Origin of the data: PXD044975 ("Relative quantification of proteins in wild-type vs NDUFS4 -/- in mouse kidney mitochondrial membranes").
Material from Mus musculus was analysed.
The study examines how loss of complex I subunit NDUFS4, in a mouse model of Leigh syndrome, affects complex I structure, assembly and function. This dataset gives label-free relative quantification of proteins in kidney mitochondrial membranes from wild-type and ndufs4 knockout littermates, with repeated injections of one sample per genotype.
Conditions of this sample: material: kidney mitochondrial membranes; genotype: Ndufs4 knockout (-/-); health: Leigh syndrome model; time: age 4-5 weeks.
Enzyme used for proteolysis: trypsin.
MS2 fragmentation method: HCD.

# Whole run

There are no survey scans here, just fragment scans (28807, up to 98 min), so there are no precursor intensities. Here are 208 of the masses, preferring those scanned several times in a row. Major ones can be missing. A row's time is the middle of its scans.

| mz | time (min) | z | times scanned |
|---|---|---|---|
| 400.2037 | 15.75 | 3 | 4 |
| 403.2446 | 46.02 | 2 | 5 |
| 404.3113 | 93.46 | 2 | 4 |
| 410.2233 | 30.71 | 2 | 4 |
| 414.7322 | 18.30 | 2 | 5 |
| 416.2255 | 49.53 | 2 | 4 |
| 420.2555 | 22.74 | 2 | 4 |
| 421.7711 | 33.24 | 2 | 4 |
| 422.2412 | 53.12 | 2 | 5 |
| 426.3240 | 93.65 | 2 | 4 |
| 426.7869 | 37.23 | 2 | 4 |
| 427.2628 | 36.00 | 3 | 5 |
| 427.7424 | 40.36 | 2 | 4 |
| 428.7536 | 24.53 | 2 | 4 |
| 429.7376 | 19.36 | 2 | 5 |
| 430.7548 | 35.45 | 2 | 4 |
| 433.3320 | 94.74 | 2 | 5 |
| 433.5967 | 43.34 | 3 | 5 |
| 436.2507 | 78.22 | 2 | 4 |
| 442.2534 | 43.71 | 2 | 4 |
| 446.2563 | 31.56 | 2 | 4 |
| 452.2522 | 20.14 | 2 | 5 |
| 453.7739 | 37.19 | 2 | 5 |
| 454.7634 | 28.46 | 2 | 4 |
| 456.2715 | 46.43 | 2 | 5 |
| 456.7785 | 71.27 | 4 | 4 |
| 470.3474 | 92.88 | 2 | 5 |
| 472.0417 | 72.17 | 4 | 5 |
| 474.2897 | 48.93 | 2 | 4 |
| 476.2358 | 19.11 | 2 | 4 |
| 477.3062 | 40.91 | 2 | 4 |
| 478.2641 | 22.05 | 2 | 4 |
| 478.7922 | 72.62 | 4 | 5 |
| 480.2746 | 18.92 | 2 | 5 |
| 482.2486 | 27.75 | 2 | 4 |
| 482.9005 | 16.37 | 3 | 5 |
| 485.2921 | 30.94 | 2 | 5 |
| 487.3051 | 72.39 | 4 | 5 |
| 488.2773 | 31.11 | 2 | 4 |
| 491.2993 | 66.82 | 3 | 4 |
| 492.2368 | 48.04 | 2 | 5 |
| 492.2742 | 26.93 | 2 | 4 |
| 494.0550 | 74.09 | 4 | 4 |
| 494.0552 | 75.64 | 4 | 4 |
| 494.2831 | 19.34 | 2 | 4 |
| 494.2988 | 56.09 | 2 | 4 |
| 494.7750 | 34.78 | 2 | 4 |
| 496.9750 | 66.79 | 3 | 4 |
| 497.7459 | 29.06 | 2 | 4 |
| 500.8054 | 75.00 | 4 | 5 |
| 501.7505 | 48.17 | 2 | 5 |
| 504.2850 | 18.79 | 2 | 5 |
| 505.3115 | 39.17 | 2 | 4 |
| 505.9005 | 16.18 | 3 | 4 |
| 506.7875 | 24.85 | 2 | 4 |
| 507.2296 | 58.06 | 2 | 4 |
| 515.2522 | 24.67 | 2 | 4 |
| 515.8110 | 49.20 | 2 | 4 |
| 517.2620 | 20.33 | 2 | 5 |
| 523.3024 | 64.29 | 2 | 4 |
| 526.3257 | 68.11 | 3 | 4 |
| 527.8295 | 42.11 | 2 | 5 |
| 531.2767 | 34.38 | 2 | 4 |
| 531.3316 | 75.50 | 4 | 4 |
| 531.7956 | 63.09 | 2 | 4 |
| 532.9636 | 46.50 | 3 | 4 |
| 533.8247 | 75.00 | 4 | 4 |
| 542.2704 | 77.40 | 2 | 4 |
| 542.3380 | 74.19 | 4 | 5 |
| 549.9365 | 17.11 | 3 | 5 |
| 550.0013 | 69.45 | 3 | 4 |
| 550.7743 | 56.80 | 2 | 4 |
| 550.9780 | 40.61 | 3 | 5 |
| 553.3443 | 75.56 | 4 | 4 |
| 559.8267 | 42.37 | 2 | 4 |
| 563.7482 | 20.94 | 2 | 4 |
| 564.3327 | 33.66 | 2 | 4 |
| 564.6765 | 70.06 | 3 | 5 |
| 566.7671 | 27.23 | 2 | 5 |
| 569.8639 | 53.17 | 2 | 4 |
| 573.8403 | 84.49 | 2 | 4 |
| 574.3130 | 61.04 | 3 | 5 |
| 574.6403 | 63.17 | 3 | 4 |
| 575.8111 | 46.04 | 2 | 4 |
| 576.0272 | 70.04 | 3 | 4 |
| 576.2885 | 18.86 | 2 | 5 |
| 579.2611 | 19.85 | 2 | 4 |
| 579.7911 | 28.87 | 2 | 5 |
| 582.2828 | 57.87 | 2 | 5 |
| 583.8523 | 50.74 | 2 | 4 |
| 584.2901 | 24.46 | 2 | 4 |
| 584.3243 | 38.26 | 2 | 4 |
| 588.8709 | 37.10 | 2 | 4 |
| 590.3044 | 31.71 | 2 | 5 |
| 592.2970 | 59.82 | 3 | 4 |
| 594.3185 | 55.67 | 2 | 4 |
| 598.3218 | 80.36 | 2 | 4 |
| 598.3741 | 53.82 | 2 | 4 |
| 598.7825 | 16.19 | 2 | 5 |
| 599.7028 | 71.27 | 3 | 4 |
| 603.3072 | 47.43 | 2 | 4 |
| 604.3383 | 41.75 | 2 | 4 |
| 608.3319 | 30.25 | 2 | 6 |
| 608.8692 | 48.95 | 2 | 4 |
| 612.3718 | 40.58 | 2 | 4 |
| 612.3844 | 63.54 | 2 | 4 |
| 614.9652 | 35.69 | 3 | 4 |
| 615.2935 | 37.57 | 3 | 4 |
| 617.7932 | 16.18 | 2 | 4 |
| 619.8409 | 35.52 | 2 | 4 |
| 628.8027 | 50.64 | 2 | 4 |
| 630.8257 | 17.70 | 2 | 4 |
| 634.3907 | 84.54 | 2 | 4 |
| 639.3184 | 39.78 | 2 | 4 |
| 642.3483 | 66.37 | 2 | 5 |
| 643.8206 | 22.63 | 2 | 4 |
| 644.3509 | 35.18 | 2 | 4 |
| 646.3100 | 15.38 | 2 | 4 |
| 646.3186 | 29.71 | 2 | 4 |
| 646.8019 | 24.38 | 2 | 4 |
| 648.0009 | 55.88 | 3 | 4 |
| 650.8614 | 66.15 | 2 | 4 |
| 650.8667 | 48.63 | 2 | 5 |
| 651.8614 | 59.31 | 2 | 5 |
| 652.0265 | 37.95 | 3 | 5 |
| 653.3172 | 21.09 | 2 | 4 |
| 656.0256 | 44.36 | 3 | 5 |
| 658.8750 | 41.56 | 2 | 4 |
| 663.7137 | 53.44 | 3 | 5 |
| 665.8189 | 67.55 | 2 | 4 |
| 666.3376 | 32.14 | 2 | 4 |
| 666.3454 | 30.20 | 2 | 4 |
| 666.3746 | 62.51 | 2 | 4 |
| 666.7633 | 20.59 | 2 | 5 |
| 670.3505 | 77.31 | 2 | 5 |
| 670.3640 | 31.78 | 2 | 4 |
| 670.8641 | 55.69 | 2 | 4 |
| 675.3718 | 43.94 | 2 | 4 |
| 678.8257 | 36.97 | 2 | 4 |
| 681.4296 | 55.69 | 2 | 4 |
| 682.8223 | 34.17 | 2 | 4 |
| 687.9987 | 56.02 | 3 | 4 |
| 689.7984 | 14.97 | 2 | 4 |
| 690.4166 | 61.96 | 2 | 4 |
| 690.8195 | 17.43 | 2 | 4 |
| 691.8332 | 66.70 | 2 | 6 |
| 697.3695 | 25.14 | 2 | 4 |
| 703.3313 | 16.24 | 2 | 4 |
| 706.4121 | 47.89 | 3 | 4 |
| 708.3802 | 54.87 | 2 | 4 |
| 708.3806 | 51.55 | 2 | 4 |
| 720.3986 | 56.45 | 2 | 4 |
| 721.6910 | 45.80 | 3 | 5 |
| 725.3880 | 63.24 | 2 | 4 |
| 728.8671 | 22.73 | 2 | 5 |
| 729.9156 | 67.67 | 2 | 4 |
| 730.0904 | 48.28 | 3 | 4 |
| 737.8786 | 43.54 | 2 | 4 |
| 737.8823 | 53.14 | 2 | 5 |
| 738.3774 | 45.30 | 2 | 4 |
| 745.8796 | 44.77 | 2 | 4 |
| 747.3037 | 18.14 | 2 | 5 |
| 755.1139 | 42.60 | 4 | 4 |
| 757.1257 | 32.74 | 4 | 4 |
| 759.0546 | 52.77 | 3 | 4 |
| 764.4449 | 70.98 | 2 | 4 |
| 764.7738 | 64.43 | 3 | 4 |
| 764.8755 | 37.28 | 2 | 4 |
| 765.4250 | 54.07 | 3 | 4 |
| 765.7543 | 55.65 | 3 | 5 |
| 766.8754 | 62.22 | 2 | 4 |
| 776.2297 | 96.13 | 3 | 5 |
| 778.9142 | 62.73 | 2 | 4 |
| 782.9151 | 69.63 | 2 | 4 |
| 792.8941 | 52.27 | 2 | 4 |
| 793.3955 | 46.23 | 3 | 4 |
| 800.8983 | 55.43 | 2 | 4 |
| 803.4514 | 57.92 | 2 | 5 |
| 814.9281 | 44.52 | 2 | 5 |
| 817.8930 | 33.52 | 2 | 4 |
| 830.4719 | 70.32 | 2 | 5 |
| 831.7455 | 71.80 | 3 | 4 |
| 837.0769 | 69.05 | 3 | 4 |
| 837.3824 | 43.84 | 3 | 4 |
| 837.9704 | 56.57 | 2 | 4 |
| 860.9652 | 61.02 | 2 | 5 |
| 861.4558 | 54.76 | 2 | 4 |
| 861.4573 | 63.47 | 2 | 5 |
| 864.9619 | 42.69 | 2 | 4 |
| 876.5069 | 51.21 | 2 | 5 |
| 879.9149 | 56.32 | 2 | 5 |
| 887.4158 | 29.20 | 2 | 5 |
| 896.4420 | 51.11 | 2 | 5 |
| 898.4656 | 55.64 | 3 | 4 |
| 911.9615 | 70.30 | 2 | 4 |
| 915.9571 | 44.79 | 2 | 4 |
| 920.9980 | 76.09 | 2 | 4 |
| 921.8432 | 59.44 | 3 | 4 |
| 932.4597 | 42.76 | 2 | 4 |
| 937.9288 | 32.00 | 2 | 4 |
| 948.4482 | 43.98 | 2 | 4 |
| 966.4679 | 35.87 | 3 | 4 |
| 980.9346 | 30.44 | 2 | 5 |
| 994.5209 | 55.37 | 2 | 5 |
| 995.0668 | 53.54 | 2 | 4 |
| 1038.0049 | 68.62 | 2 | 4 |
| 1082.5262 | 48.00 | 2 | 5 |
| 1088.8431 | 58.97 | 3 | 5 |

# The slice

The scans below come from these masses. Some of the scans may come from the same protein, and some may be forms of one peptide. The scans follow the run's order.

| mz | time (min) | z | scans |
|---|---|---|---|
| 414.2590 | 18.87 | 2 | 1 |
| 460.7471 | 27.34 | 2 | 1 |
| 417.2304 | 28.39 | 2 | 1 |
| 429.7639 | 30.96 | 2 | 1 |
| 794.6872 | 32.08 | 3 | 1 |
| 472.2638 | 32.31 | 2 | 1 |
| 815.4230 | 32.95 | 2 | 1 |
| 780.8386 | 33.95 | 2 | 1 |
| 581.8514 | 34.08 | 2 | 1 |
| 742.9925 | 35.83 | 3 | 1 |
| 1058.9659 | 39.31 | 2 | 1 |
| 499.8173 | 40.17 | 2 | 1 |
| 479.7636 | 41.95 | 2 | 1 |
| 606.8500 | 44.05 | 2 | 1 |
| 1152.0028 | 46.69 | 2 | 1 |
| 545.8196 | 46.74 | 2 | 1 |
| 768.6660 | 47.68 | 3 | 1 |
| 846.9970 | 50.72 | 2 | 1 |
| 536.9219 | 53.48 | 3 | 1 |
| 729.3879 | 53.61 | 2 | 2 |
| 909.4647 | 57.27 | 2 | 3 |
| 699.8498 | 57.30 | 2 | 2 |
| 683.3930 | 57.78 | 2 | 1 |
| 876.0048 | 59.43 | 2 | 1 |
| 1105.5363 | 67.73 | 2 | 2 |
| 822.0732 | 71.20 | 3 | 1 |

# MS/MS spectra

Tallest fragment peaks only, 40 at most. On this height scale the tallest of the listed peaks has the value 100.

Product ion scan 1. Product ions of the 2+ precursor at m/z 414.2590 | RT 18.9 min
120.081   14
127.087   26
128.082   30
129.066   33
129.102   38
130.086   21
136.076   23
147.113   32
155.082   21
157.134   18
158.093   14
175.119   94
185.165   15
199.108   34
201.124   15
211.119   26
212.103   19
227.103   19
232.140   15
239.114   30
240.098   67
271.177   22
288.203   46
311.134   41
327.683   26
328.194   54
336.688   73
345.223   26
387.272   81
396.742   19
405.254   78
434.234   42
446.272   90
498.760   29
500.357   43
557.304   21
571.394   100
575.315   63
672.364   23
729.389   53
Fragment annotation:
175.12  y1
288.20  y2
387.27  y3
500.36  y4
571.39  y5
158.09  y1-NH3
271.18  y2-NH3
239.11  b2-H2O
240.10  b2-NH3
311.13  b3-NH3
405.25  p-H2O^2+
Candidates:
1. QQALVIR	99%

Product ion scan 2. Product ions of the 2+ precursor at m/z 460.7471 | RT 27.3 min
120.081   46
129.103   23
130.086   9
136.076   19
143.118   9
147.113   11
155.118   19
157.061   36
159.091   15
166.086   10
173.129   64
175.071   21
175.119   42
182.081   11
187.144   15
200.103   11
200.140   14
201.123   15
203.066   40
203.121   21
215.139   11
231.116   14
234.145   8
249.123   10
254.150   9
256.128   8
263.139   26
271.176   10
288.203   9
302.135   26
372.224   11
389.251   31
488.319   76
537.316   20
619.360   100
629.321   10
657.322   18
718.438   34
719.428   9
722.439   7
Fragment annotation:
175.12  y1
288.20  y2
389.25  y3
488.32  y4
619.36  y5
203.07  b2
302.14  b3
271.18  y2-NH3
372.22  y3-NH3
175.07  a2
173.13  internal-VT-CO
187.14  internal-TI-CO
201.12  internal-VT
203.12  internal-VM-CO
215.14  internal-TI
231.12  internal-VM
Candidates:
1. SDVMVTIR	99%

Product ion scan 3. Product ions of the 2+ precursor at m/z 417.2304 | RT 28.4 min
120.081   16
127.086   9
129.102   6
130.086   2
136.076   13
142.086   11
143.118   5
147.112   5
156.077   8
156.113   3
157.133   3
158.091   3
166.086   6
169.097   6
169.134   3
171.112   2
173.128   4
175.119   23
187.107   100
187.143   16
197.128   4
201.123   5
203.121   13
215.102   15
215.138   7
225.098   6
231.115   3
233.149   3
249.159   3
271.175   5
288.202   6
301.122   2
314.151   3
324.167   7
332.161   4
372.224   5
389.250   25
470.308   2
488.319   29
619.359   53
Compared with scan 2, the neutral mass is about 87.03 Da lighter. Shared peaks include that scan's y1, y2, y3, y4 and y5. Moved by the same mass: scan 2's b3 to 215.10 (b2 here).
Fragment annotation:
175.12  y1
288.20  y2
389.25  y3
488.32  y4
619.36  y5
215.10  b2
158.09  y1-NH3
271.18  y2-NH3
372.22  y3-NH3
470.31  y4-H2O
187.11  a2
173.13  internal-VT-CO
187.14  internal-TI-CO
197.13  internal-TI-H2O
201.12  internal-VT
203.12  internal-VM-CO
215.14  internal-TI
231.12  internal-VM
314.15  internal-MVT-H2O
332.16  internal-MVT
Candidates:
1. DVMVTIR	99%

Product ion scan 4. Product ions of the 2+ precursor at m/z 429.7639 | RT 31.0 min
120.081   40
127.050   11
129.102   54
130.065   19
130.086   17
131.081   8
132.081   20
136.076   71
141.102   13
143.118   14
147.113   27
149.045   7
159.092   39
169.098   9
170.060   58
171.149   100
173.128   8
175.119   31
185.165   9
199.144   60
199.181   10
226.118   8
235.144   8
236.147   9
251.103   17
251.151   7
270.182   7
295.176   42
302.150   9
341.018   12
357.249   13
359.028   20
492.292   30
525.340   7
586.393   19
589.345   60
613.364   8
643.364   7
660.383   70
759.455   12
Fragment annotation:
175.12  y1
492.29  y4
589.35  y5
295.18  y5^2+
660.38  y6
759.46  y7
199.14  b2
270.18  b3
171.15  a2
141.10  internal-AP-CO
169.10  internal-AP
226.12  internal-APG
302.15  internal-PGF
120.08  immonium F
Candidates:
1. VVAPGFIR	99%

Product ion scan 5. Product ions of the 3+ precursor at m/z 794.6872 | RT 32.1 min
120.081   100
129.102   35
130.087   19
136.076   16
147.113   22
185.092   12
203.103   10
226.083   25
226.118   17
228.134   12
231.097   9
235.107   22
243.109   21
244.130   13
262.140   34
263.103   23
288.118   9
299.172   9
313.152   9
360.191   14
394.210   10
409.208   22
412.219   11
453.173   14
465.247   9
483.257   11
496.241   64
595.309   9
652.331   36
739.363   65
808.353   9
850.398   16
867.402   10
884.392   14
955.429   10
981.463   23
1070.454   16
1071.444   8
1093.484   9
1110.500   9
Fragment annotation:
147.11  y1
262.14  y2
409.21  y3
496.24  y4
595.31  y5
652.33  y6
739.36  y7
981.46  y9
1110.50  y10
263.10  b2
884.39  b7
955.43  b8
1070.45  b9
129.10  y1-H2O
130.09  y1-NH3
244.13  y2-H2O
850.40  y8-NH3
1093.48  y10-NH3
235.11  a2
185.09  internal-TT-H2O
203.10  internal-TT
231.10  internal-TE
243.11  internal-NQ
288.12  internal-ADT
453.17  internal-HEAD
120.08  immonium F
Candidates:
1. FDNQIHEADTTENQSGVSFDK	99%

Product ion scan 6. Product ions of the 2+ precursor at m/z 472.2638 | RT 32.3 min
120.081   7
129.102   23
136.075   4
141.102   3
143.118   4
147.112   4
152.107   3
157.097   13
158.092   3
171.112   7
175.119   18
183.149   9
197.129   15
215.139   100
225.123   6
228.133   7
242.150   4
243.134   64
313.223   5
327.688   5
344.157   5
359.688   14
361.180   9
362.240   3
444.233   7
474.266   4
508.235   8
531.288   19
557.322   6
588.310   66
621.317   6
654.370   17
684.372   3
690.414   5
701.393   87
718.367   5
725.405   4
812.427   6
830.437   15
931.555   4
Fragment annotation:
175.12  y1
361.18  y3
474.27  y4
531.29  y5
588.31  y6
701.39  y7
830.44  y8
243.13  b2
158.09  y1-NH3
344.16  y3-NH3
684.37  y7-NH3
812.43  y8-H2O
225.12  b2-H2O
215.14  a2
143.12  internal-LG-CO
171.11  internal-LG
228.13  internal-LGG
Candidates:
1. LELGGLGER	50%
2. IELGGLGER	50%
These differ only by I and L, which have the same mass.

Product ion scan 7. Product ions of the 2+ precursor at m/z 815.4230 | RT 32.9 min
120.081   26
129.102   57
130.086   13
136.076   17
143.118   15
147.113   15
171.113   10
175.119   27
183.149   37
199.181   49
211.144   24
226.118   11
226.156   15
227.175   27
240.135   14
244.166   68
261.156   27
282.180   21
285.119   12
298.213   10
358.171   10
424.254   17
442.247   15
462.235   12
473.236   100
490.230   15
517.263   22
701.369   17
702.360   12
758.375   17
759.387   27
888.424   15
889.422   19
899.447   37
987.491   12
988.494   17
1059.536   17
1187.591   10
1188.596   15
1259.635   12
Fragment annotation:
147.11  y1
244.17  y2
899.45  y9
701.37  y14^2+
490.23  b5
1059.54  b11
1188.60  b12
129.10  y1-H2O
130.09  y1-NH3
226.16  y2-H2O
424.25  y4-H2O
358.17  b3-H2O
462.24  a5
120.08  immonium F
Candidates:
1. IDFGGLKPSGSEPTPK	90%

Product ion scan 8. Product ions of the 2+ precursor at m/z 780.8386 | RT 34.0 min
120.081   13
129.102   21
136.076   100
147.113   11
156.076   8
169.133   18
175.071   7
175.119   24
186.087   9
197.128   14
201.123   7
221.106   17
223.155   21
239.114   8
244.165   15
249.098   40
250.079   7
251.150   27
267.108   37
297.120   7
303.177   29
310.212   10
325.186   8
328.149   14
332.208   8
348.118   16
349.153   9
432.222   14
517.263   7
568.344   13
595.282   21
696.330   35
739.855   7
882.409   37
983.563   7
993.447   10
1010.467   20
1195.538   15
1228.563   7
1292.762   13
Fragment annotation:
175.12  y1
303.18  y2
432.22  y3
595.28  y4
696.33  y5
882.41  y6
1010.47  y7
1195.54  y9
993.45  y7-NH3
348.12  b3-H2O
175.07  a2
186.09  internal-GQ
349.15  internal-YGQ
136.08  immonium Y
Candidates:
1. DSYGQQWTYEQR	99%

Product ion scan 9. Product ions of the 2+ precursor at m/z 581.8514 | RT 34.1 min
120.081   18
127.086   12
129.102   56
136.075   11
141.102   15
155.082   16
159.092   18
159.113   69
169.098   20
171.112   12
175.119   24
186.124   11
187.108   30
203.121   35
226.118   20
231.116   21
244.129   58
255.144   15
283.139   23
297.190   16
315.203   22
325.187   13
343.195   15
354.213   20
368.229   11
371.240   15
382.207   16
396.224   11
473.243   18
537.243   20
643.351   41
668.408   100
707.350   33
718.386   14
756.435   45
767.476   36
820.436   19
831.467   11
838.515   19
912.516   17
Fragment annotation:
175.12  y1
371.24  y3
668.41  y6
767.48  y7
838.52  y8
171.11  b2
325.19  b4
396.22  b5
354.21  y3-NH3
297.19  a4
368.23  a5
226.12  internal-GPA
283.14  internal-GGPA
Candidates:
1. LGGPAVSPLPVR	99%

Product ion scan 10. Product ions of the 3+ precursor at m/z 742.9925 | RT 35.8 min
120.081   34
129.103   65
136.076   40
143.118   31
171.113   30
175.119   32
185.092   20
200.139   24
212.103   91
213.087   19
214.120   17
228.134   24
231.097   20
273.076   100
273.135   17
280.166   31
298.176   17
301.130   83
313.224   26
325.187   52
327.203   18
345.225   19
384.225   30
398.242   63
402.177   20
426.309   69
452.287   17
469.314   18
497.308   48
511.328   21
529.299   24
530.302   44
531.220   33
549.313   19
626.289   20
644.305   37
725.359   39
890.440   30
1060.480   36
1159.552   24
Fragment annotation:
175.12  y1
549.31  y4
890.44  y7
120.08  immonium F
136.08  immonium Y
Candidates:
1. ASTEVDGEHYM[Oxidation]TPEDFVQR	50%
2. anything else	50%

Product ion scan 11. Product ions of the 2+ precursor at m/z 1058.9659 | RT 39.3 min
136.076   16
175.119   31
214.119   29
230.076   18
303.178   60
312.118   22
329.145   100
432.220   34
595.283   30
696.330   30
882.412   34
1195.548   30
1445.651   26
Relative to scan 8, the neutral mass is about 556.25 Da heavier. The peaks in common include that scan's y1, y2, y3, y4, y5, y6 and y9.
Fragment annotation:
175.12  y1
303.18  y2
432.22  y3
595.28  y4
696.33  y5
882.41  y6
1195.55  y9
1445.65  y11
214.12  b2
329.15  b3
312.12  b3-NH3
230.08  internal-ND
136.08  immonium Y
Candidates:
1. VNDVEDSYGQQWTYEQR	99%

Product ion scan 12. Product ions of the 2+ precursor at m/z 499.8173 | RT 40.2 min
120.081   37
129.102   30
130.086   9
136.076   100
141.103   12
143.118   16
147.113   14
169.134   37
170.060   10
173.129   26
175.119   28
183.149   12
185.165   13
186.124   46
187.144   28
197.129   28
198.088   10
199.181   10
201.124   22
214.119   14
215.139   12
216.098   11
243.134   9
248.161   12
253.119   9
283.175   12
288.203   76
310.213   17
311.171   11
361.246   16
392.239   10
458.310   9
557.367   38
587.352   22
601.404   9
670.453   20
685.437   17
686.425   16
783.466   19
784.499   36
Fragment annotation:
147.11  y1
248.16  y2
361.25  y3
557.37  y5
670.45  y6
216.10  b3
129.10  y1-H2O
130.09  y1-NH3
198.09  b3-H2O
311.17  b4-H2O
Candidates:
1. GASLLPVLTK	99%

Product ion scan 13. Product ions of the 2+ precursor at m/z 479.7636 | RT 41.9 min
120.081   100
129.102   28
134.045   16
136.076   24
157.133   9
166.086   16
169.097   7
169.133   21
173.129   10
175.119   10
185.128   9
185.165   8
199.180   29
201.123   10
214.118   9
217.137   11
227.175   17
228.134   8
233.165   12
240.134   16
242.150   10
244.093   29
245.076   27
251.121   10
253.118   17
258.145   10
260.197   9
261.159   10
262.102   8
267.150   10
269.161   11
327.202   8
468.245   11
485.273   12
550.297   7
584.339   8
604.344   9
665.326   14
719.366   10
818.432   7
Fragment annotation:
134.05  y1
262.10  y2
258.15  b3
485.27  b5
584.34  b6
244.09  y2-H2O
245.08  y2-NH3
169.10  b2-H2O
240.13  b3-H2O
468.25  b5-NH3
327.20  internal-LNV
Candidates:
1. VSALNVLQD	99%

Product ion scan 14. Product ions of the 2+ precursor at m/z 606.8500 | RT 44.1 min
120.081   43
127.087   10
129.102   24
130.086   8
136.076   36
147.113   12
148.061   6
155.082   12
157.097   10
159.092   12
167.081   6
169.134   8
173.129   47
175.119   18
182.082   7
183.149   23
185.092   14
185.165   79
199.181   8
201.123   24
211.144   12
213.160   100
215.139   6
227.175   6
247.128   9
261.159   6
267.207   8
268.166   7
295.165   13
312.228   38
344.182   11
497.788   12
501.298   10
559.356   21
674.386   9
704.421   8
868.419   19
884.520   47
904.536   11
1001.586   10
Fragment annotation:
175.12  y1
559.36  y5
674.39  y6
884.52  y8
201.12  b2
497.79  y9-H2O^2+
173.13  a2
Candidates:
1. SLQPLDGLITR	99%

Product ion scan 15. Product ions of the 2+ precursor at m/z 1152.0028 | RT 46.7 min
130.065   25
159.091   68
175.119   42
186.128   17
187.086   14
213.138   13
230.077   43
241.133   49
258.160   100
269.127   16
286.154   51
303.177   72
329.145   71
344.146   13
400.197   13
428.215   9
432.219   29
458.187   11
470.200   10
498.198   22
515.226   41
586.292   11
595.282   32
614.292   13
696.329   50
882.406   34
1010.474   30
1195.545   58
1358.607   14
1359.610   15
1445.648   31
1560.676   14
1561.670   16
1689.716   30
Relative to scan 11, this peptide measures about 186.07 Da heavier. The peaks in common include that scan's y1, y2, y3, y4, y5, y6, y9 and y11. Shifted by that mass: scan 11's b2 to 400.20 (b3 here), b3 to 515.23 (b4 here).
Fragment annotation:
175.12  y1
303.18  y2
432.22  y3
595.28  y4
696.33  y5
882.41  y6
1010.47  y7
1195.55  y9
1358.61  y10
1445.65  y11
1560.68  y12
1689.72  y13
286.15  b2
400.20  b3
515.23  b4
614.29  b5
498.20  b4-NH3
258.16  a2
230.08  internal-ND
329.15  internal-VND
344.15  internal-DVE
428.22  internal-VNDV
458.19  internal-NDVE
159.09  immonium W
1359.61  y10 M+1
1561.67  y12 M+1
Candidates:
1. WVNDVEDSYGQQWTYEQR	99%

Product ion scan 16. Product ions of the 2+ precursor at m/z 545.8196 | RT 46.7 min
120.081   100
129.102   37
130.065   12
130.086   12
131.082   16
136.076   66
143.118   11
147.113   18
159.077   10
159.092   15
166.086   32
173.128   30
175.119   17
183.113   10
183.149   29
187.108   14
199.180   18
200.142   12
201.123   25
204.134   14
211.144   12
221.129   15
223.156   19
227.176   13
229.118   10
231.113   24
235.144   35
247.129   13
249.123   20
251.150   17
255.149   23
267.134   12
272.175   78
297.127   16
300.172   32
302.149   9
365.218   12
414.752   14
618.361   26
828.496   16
Fragment annotation:
147.11  y1
204.13  y2
618.36  y6
828.50  y8
414.75  y8^2+
129.10  y1-H2O
130.09  y1-NH3
187.11  y2-NH3
235.14  a2
302.15  internal-GPF
365.22  internal-PLGP
120.08  immonium F
136.08  immonium Y
Candidates:
1. YVPLGPFLGK	75%
2. anything else	25%

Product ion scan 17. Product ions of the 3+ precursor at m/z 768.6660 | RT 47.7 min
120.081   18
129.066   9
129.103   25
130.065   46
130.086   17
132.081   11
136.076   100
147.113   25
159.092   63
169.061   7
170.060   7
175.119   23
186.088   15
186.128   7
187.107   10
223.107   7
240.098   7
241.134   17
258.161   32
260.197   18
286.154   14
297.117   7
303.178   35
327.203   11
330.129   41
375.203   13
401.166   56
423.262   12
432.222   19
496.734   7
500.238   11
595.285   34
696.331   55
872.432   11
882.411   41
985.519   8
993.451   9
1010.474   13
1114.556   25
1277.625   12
Relative to scan 15, the neutral mass is about 0.99 Da heavier. Shared peaks include that scan's b2, y1, y2, y3, y4, y5, y6 and y7.
Fragment annotation:
175.12  y1
303.18  y2
432.22  y3
595.29  y4
696.33  y5
882.41  y6
1010.47  y7
286.15  b2
993.45  y7-NH3
496.73  y7-H2O^2+
258.16  a2
186.09  internal-GQ
330.13  internal-VN[Deamidated]D
136.08  immonium Y
159.09  immonium W
Candidates:
1. WVN[Deamidated]DVEDSYGQQWTYEQR	75%
2. anything else	25%

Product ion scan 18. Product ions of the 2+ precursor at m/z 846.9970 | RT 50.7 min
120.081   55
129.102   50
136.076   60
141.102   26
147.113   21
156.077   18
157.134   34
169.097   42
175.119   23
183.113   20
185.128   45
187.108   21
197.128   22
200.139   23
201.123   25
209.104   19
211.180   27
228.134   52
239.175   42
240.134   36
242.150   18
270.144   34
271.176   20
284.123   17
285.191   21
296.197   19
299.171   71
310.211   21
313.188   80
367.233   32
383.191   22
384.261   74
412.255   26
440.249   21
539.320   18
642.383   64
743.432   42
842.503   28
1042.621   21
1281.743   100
Fragment annotation:
147.11  y1
642.38  y6
743.43  y7
842.50  y8
1042.62  y10
1281.74  y13
185.13  b2
313.19  b4
412.26  b5
129.10  y1-H2O
157.13  a2
285.19  a4
384.26  a5
228.13  internal-AGV
240.13  internal-PAA
242.15  internal-LAG
270.14  internal-TPA
284.12  internal-PAD
383.19  internal-PADV
440.25  internal-PAASL
539.32  internal-PAASLV
Candidates:
1. ALAGVPAASLVTPADVIK	90%

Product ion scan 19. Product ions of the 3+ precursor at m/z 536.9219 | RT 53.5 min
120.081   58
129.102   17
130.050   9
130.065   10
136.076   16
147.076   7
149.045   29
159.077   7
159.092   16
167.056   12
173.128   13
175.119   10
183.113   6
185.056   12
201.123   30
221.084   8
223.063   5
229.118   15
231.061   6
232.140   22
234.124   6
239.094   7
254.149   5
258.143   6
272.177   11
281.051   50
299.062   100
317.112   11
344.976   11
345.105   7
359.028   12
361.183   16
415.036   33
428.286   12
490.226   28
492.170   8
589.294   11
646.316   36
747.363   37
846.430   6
Fragment annotation:
175.12  y1
232.14  y2
361.18  y3
490.23  y4
589.29  y5
646.32  y6
747.36  y7
846.43  y8
231.06  b2
345.11  b3
492.17  b4
317.11  a3
258.14  internal-VTG
120.08  immonium F
Candidates:
1. DDNFASIVTGVEEGR	99%

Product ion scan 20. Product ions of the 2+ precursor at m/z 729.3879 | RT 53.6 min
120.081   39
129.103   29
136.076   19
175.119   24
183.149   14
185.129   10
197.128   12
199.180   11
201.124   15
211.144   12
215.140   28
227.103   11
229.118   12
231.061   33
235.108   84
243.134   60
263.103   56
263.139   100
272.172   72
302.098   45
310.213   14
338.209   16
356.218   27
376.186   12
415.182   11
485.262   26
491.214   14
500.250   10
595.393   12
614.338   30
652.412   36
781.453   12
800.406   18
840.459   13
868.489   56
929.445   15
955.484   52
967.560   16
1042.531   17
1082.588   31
Fragment annotation:
175.12  y1
272.17  y2
595.39  y5
652.41  y6
781.45  y7
868.49  y8
967.56  y9
1082.59  y10
263.10  b2
376.19  b3
491.21  b4
235.11  a2
183.15  internal-PL-CO
201.12  internal-ID-CO
211.14  internal-PL
229.12  internal-ID
120.08  immonium F
Candidates:
1. DFIDVSEGPLIPR	99%

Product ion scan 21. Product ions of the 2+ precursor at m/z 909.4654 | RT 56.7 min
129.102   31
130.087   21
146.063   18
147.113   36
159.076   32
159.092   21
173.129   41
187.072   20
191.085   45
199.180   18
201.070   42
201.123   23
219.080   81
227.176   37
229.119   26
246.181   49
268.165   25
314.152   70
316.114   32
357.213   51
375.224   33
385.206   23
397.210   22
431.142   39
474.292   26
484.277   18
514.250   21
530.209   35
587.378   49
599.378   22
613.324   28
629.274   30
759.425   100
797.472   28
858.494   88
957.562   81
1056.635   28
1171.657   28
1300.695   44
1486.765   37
Fragment annotation:
147.11  y1
246.18  y2
375.22  y3
474.29  y4
587.38  y5
759.43  y7
858.49  y8
957.56  y9
1056.64  y10
1171.66  y11
1300.70  y12
1486.77  y14
219.08  b2
129.10  y1-H2O
130.09  y1-NH3
357.21  y3-H2O
201.07  b2-H2O
314.15  b3-H2O
191.09  a2
159.08  internal-N[Deamidated]A-CO
173.13  internal-SI-CO
187.07  internal-N[Deamidated]A
201.12  internal-SI
229.12  internal-IN[Deamidated]
316.11  internal-N[Deamidated]AE
385.21  internal-VGDL
431.14  internal-N[Deamidated]AED
Candidates:
1. MSIN[Deamidated]AEDVVVGDLVEVK	98%

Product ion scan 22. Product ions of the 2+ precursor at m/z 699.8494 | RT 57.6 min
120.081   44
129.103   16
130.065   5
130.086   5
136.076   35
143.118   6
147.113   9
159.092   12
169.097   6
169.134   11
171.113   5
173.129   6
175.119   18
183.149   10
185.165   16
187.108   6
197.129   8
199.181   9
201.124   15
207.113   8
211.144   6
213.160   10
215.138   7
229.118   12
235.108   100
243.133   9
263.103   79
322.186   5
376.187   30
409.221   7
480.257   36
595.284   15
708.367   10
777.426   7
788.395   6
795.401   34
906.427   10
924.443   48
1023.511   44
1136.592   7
Fragment annotation:
175.12  y1
322.19  y2
409.22  y3
480.26  y4
595.28  y5
708.37  y6
795.40  y7
924.44  y8
1023.51  y9
1136.59  y10
263.10  b2
376.19  b3
906.43  y8-H2O
235.11  a2
173.13  internal-SL-CO
185.17  internal-IV-CO
201.12  internal-SL
213.16  internal-IV
229.12  internal-VE
120.08  immonium F
Candidates:
1. DFIVESLDASFR	99%

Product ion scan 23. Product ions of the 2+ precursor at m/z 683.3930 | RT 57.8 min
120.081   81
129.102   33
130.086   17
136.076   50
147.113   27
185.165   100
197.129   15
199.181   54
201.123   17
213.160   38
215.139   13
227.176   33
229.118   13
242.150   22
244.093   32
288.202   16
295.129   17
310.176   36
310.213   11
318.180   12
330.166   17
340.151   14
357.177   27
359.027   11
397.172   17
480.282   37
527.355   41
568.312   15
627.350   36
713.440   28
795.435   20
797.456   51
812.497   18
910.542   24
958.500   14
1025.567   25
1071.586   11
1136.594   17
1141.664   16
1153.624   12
Fragment annotation:
147.11  y1
310.18  y2
480.28  y4
627.35  y5
797.46  y7
910.54  y8
1025.57  y9
1153.62  y10
213.16  b2
129.10  y1-H2O
130.09  y1-NH3
1136.59  y10-NH3
568.31  y10-H2O^2+
185.17  a2
201.12  internal-DL-CO
229.12  internal-DL
242.15  internal-LQ
244.09  internal-QD
318.18  internal-GLF
357.18  internal-LQD
120.08  immonium F
136.08  immonium Y
Candidates:
1. VLQDLGLFGLYK	99%

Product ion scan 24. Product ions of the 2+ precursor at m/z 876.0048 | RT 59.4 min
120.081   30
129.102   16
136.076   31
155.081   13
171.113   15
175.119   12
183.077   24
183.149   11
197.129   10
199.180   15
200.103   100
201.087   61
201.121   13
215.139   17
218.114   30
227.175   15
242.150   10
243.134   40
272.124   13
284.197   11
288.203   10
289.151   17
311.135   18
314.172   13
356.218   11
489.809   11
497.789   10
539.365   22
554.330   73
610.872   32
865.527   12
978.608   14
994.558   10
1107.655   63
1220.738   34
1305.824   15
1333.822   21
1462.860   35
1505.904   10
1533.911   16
Fragment annotation:
218.11  y2
289.15  y3
171.11  b2
284.20  b3
539.37  b5
865.53  b9
978.61  b10
489.81  b10^2+
1107.66  b11
554.33  b11^2+
1220.74  b12
610.87  b12^2+
1333.82  b13
1462.86  b14
1533.91  b15
200.10  y2-H2O
201.09  y2-NH3
272.12  y3-NH3
1305.82  a13
1505.90  a15
155.08  internal-PG
199.18  internal-LL-CO
215.14  internal-LE-CO
227.18  internal-LL
243.13  internal-LE
314.17  internal-ALE
356.22  internal-LEL
Candidates:
1. IGLVRPGTALELLEAQA	99%

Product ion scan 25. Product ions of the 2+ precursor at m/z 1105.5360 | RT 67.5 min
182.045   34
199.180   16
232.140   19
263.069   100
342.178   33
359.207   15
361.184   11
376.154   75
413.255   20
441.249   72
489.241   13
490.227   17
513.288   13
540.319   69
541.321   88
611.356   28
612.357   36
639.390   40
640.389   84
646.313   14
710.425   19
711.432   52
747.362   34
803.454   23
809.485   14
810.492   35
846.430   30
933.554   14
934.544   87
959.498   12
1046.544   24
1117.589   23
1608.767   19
Against scan 19, this peptide measures about 601.31 Da heavier. Shared peaks include that scan's y2, y3, y4, y6, y7 and y8.
Fragment annotation:
232.14  y2
361.18  y3
490.23  y4
646.31  y6
747.36  y7
846.43  y8
959.50  y9
1046.54  y10
1117.59  y11
1608.77  y15
263.07  b2
376.15  b3
489.24  b4
Candidates:
1. DM[Oxidation]ILLDDNFASIVTGVEEGR	99%

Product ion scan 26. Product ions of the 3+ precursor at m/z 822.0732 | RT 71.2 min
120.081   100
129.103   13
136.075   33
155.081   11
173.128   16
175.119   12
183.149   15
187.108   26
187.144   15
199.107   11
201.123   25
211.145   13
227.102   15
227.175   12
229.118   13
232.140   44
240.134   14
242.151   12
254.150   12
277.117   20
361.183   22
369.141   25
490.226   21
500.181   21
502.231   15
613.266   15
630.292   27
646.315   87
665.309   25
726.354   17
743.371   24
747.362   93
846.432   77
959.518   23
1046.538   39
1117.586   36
Against scan 19, this peptide measures about 855.45 Da heavier. The peaks in common include scan 19's y1, y2, y3, y4, y6, y7 and y8.
Fragment annotation:
175.12  y1
232.14  y2
361.18  y3
490.23  y4
646.32  y6
747.36  y7
846.43  y8
959.52  y9
1046.54  y10
1117.59  y11
630.29  b6
743.37  b7
369.14  b4-NH3
500.18  b5-NH3
613.27  b6-NH3
726.35  b7-NH3
173.13  internal-SI-CO
201.12  internal-SI
227.18  internal-IL
229.12  internal-LD
120.08  immonium F
Candidates:
1. QAADMILLDDNFASIVTGVEEGR	99%

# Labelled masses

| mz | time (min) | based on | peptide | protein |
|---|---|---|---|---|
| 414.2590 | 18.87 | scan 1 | QQALVIR | Atp1a1 (or a close relative) |
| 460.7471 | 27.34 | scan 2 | SDVMVTIR | Slc25a12 |
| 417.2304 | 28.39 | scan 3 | DVMVTIR | Slc25a12 |
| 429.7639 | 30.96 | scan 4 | VVAPGFIR | Cbr4 |
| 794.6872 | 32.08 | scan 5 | FDNQIHEADTTENQSGVSFDK | Atp1a1 |
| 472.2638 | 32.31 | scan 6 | LELGGLGER (I or L uncertain) | Atp1a1 (or a close relative) |
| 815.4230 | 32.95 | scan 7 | IDFGGLKPSGSEPTPK | Slc25a12 |
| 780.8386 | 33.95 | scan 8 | DSYGQQWTYEQR | Atp1a1 (or a close relative) |
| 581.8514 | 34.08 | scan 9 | LGGPAVSPLPVR | Slc34a1 |
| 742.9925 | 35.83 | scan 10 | ASTEVDGEHYM[Oxidation]TPEDFVQR (uncertain) | Slc25a12, if the peptide is right |
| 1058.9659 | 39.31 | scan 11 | VNDVEDSYGQQWTYEQR | Atp1a1 |
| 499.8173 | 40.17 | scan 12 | GASLLPVLTK | Tkfc |
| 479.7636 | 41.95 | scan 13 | VSALNVLQD | Slc25a12 |
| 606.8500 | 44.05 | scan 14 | SLQPLDGLITR | Slc34a1 |
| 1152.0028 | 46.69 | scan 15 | WVNDVEDSYGQQWTYEQR | Atp1a1 |
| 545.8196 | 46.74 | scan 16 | YVPLGPFLGK (uncertain) | Fah, if the peptide is right |
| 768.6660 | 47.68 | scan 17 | WVN[Deamidated]DVEDSYGQQWTYEQR (uncertain) | Atp1a1, if the peptide is right |
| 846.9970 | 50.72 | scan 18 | ALAGVPAASLVTPADVIK | Slc25a12 |
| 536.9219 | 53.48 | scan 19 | DDNFASIVTGVEEGR | Atp1a1 (or a close relative) |
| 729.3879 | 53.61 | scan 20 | DFIDVSEGPLIPR | Mrpl39 |
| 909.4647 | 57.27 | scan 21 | MSIN[Deamidated]AEDVVVGDLVEVK | Atp1a1 |
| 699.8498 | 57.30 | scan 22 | DFIVESLDASFR | Ssr1 |
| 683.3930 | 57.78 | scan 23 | VLQDLGLFGLYK | Slc25a12 |
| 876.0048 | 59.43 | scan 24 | IGLVRPGTALELLEAQA | Dsp |
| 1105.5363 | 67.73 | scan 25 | DM[Oxidation]ILLDDNFASIVTGVEEGR | Atp1a1 (or a close relative) |
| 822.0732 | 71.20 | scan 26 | QAADMILLDDNFASIVTGVEEGR | Atp1a1 (or a close relative) |

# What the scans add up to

- Scans 1, 5, 6, 8, 11, 15, 19, 21, 25 and 26: 10 peptides of Sodium/potassium-transporting ATPase subunit alpha-1 (Atp1a1, Q8VDN2). These scans cover residues 167-173, 178-194, 393-413, 543-551, 744-766 and 894-911 of its 1023 residues. 6 of the peptides could also come from a close relative. Scan 17 may belong here too.
- Scans 2, 3, 7, 13, 18 and 23: 6 peptides of Electrogenic aspartate/glutamate antiporter SLC25A12, mitochondrial (Slc25a12, Q8BH59). These scans cover residues 183-190, 466-482, 526-543 and 607-622 of its 677 residues. Scan 10 may belong here too.
- Scans 9 and 14: 2 peptides of Sodium-dependent phosphate transport protein 2A (Slc34a1, Q60825). These scans cover residues 8-19 and 583-593 of its 637 residues.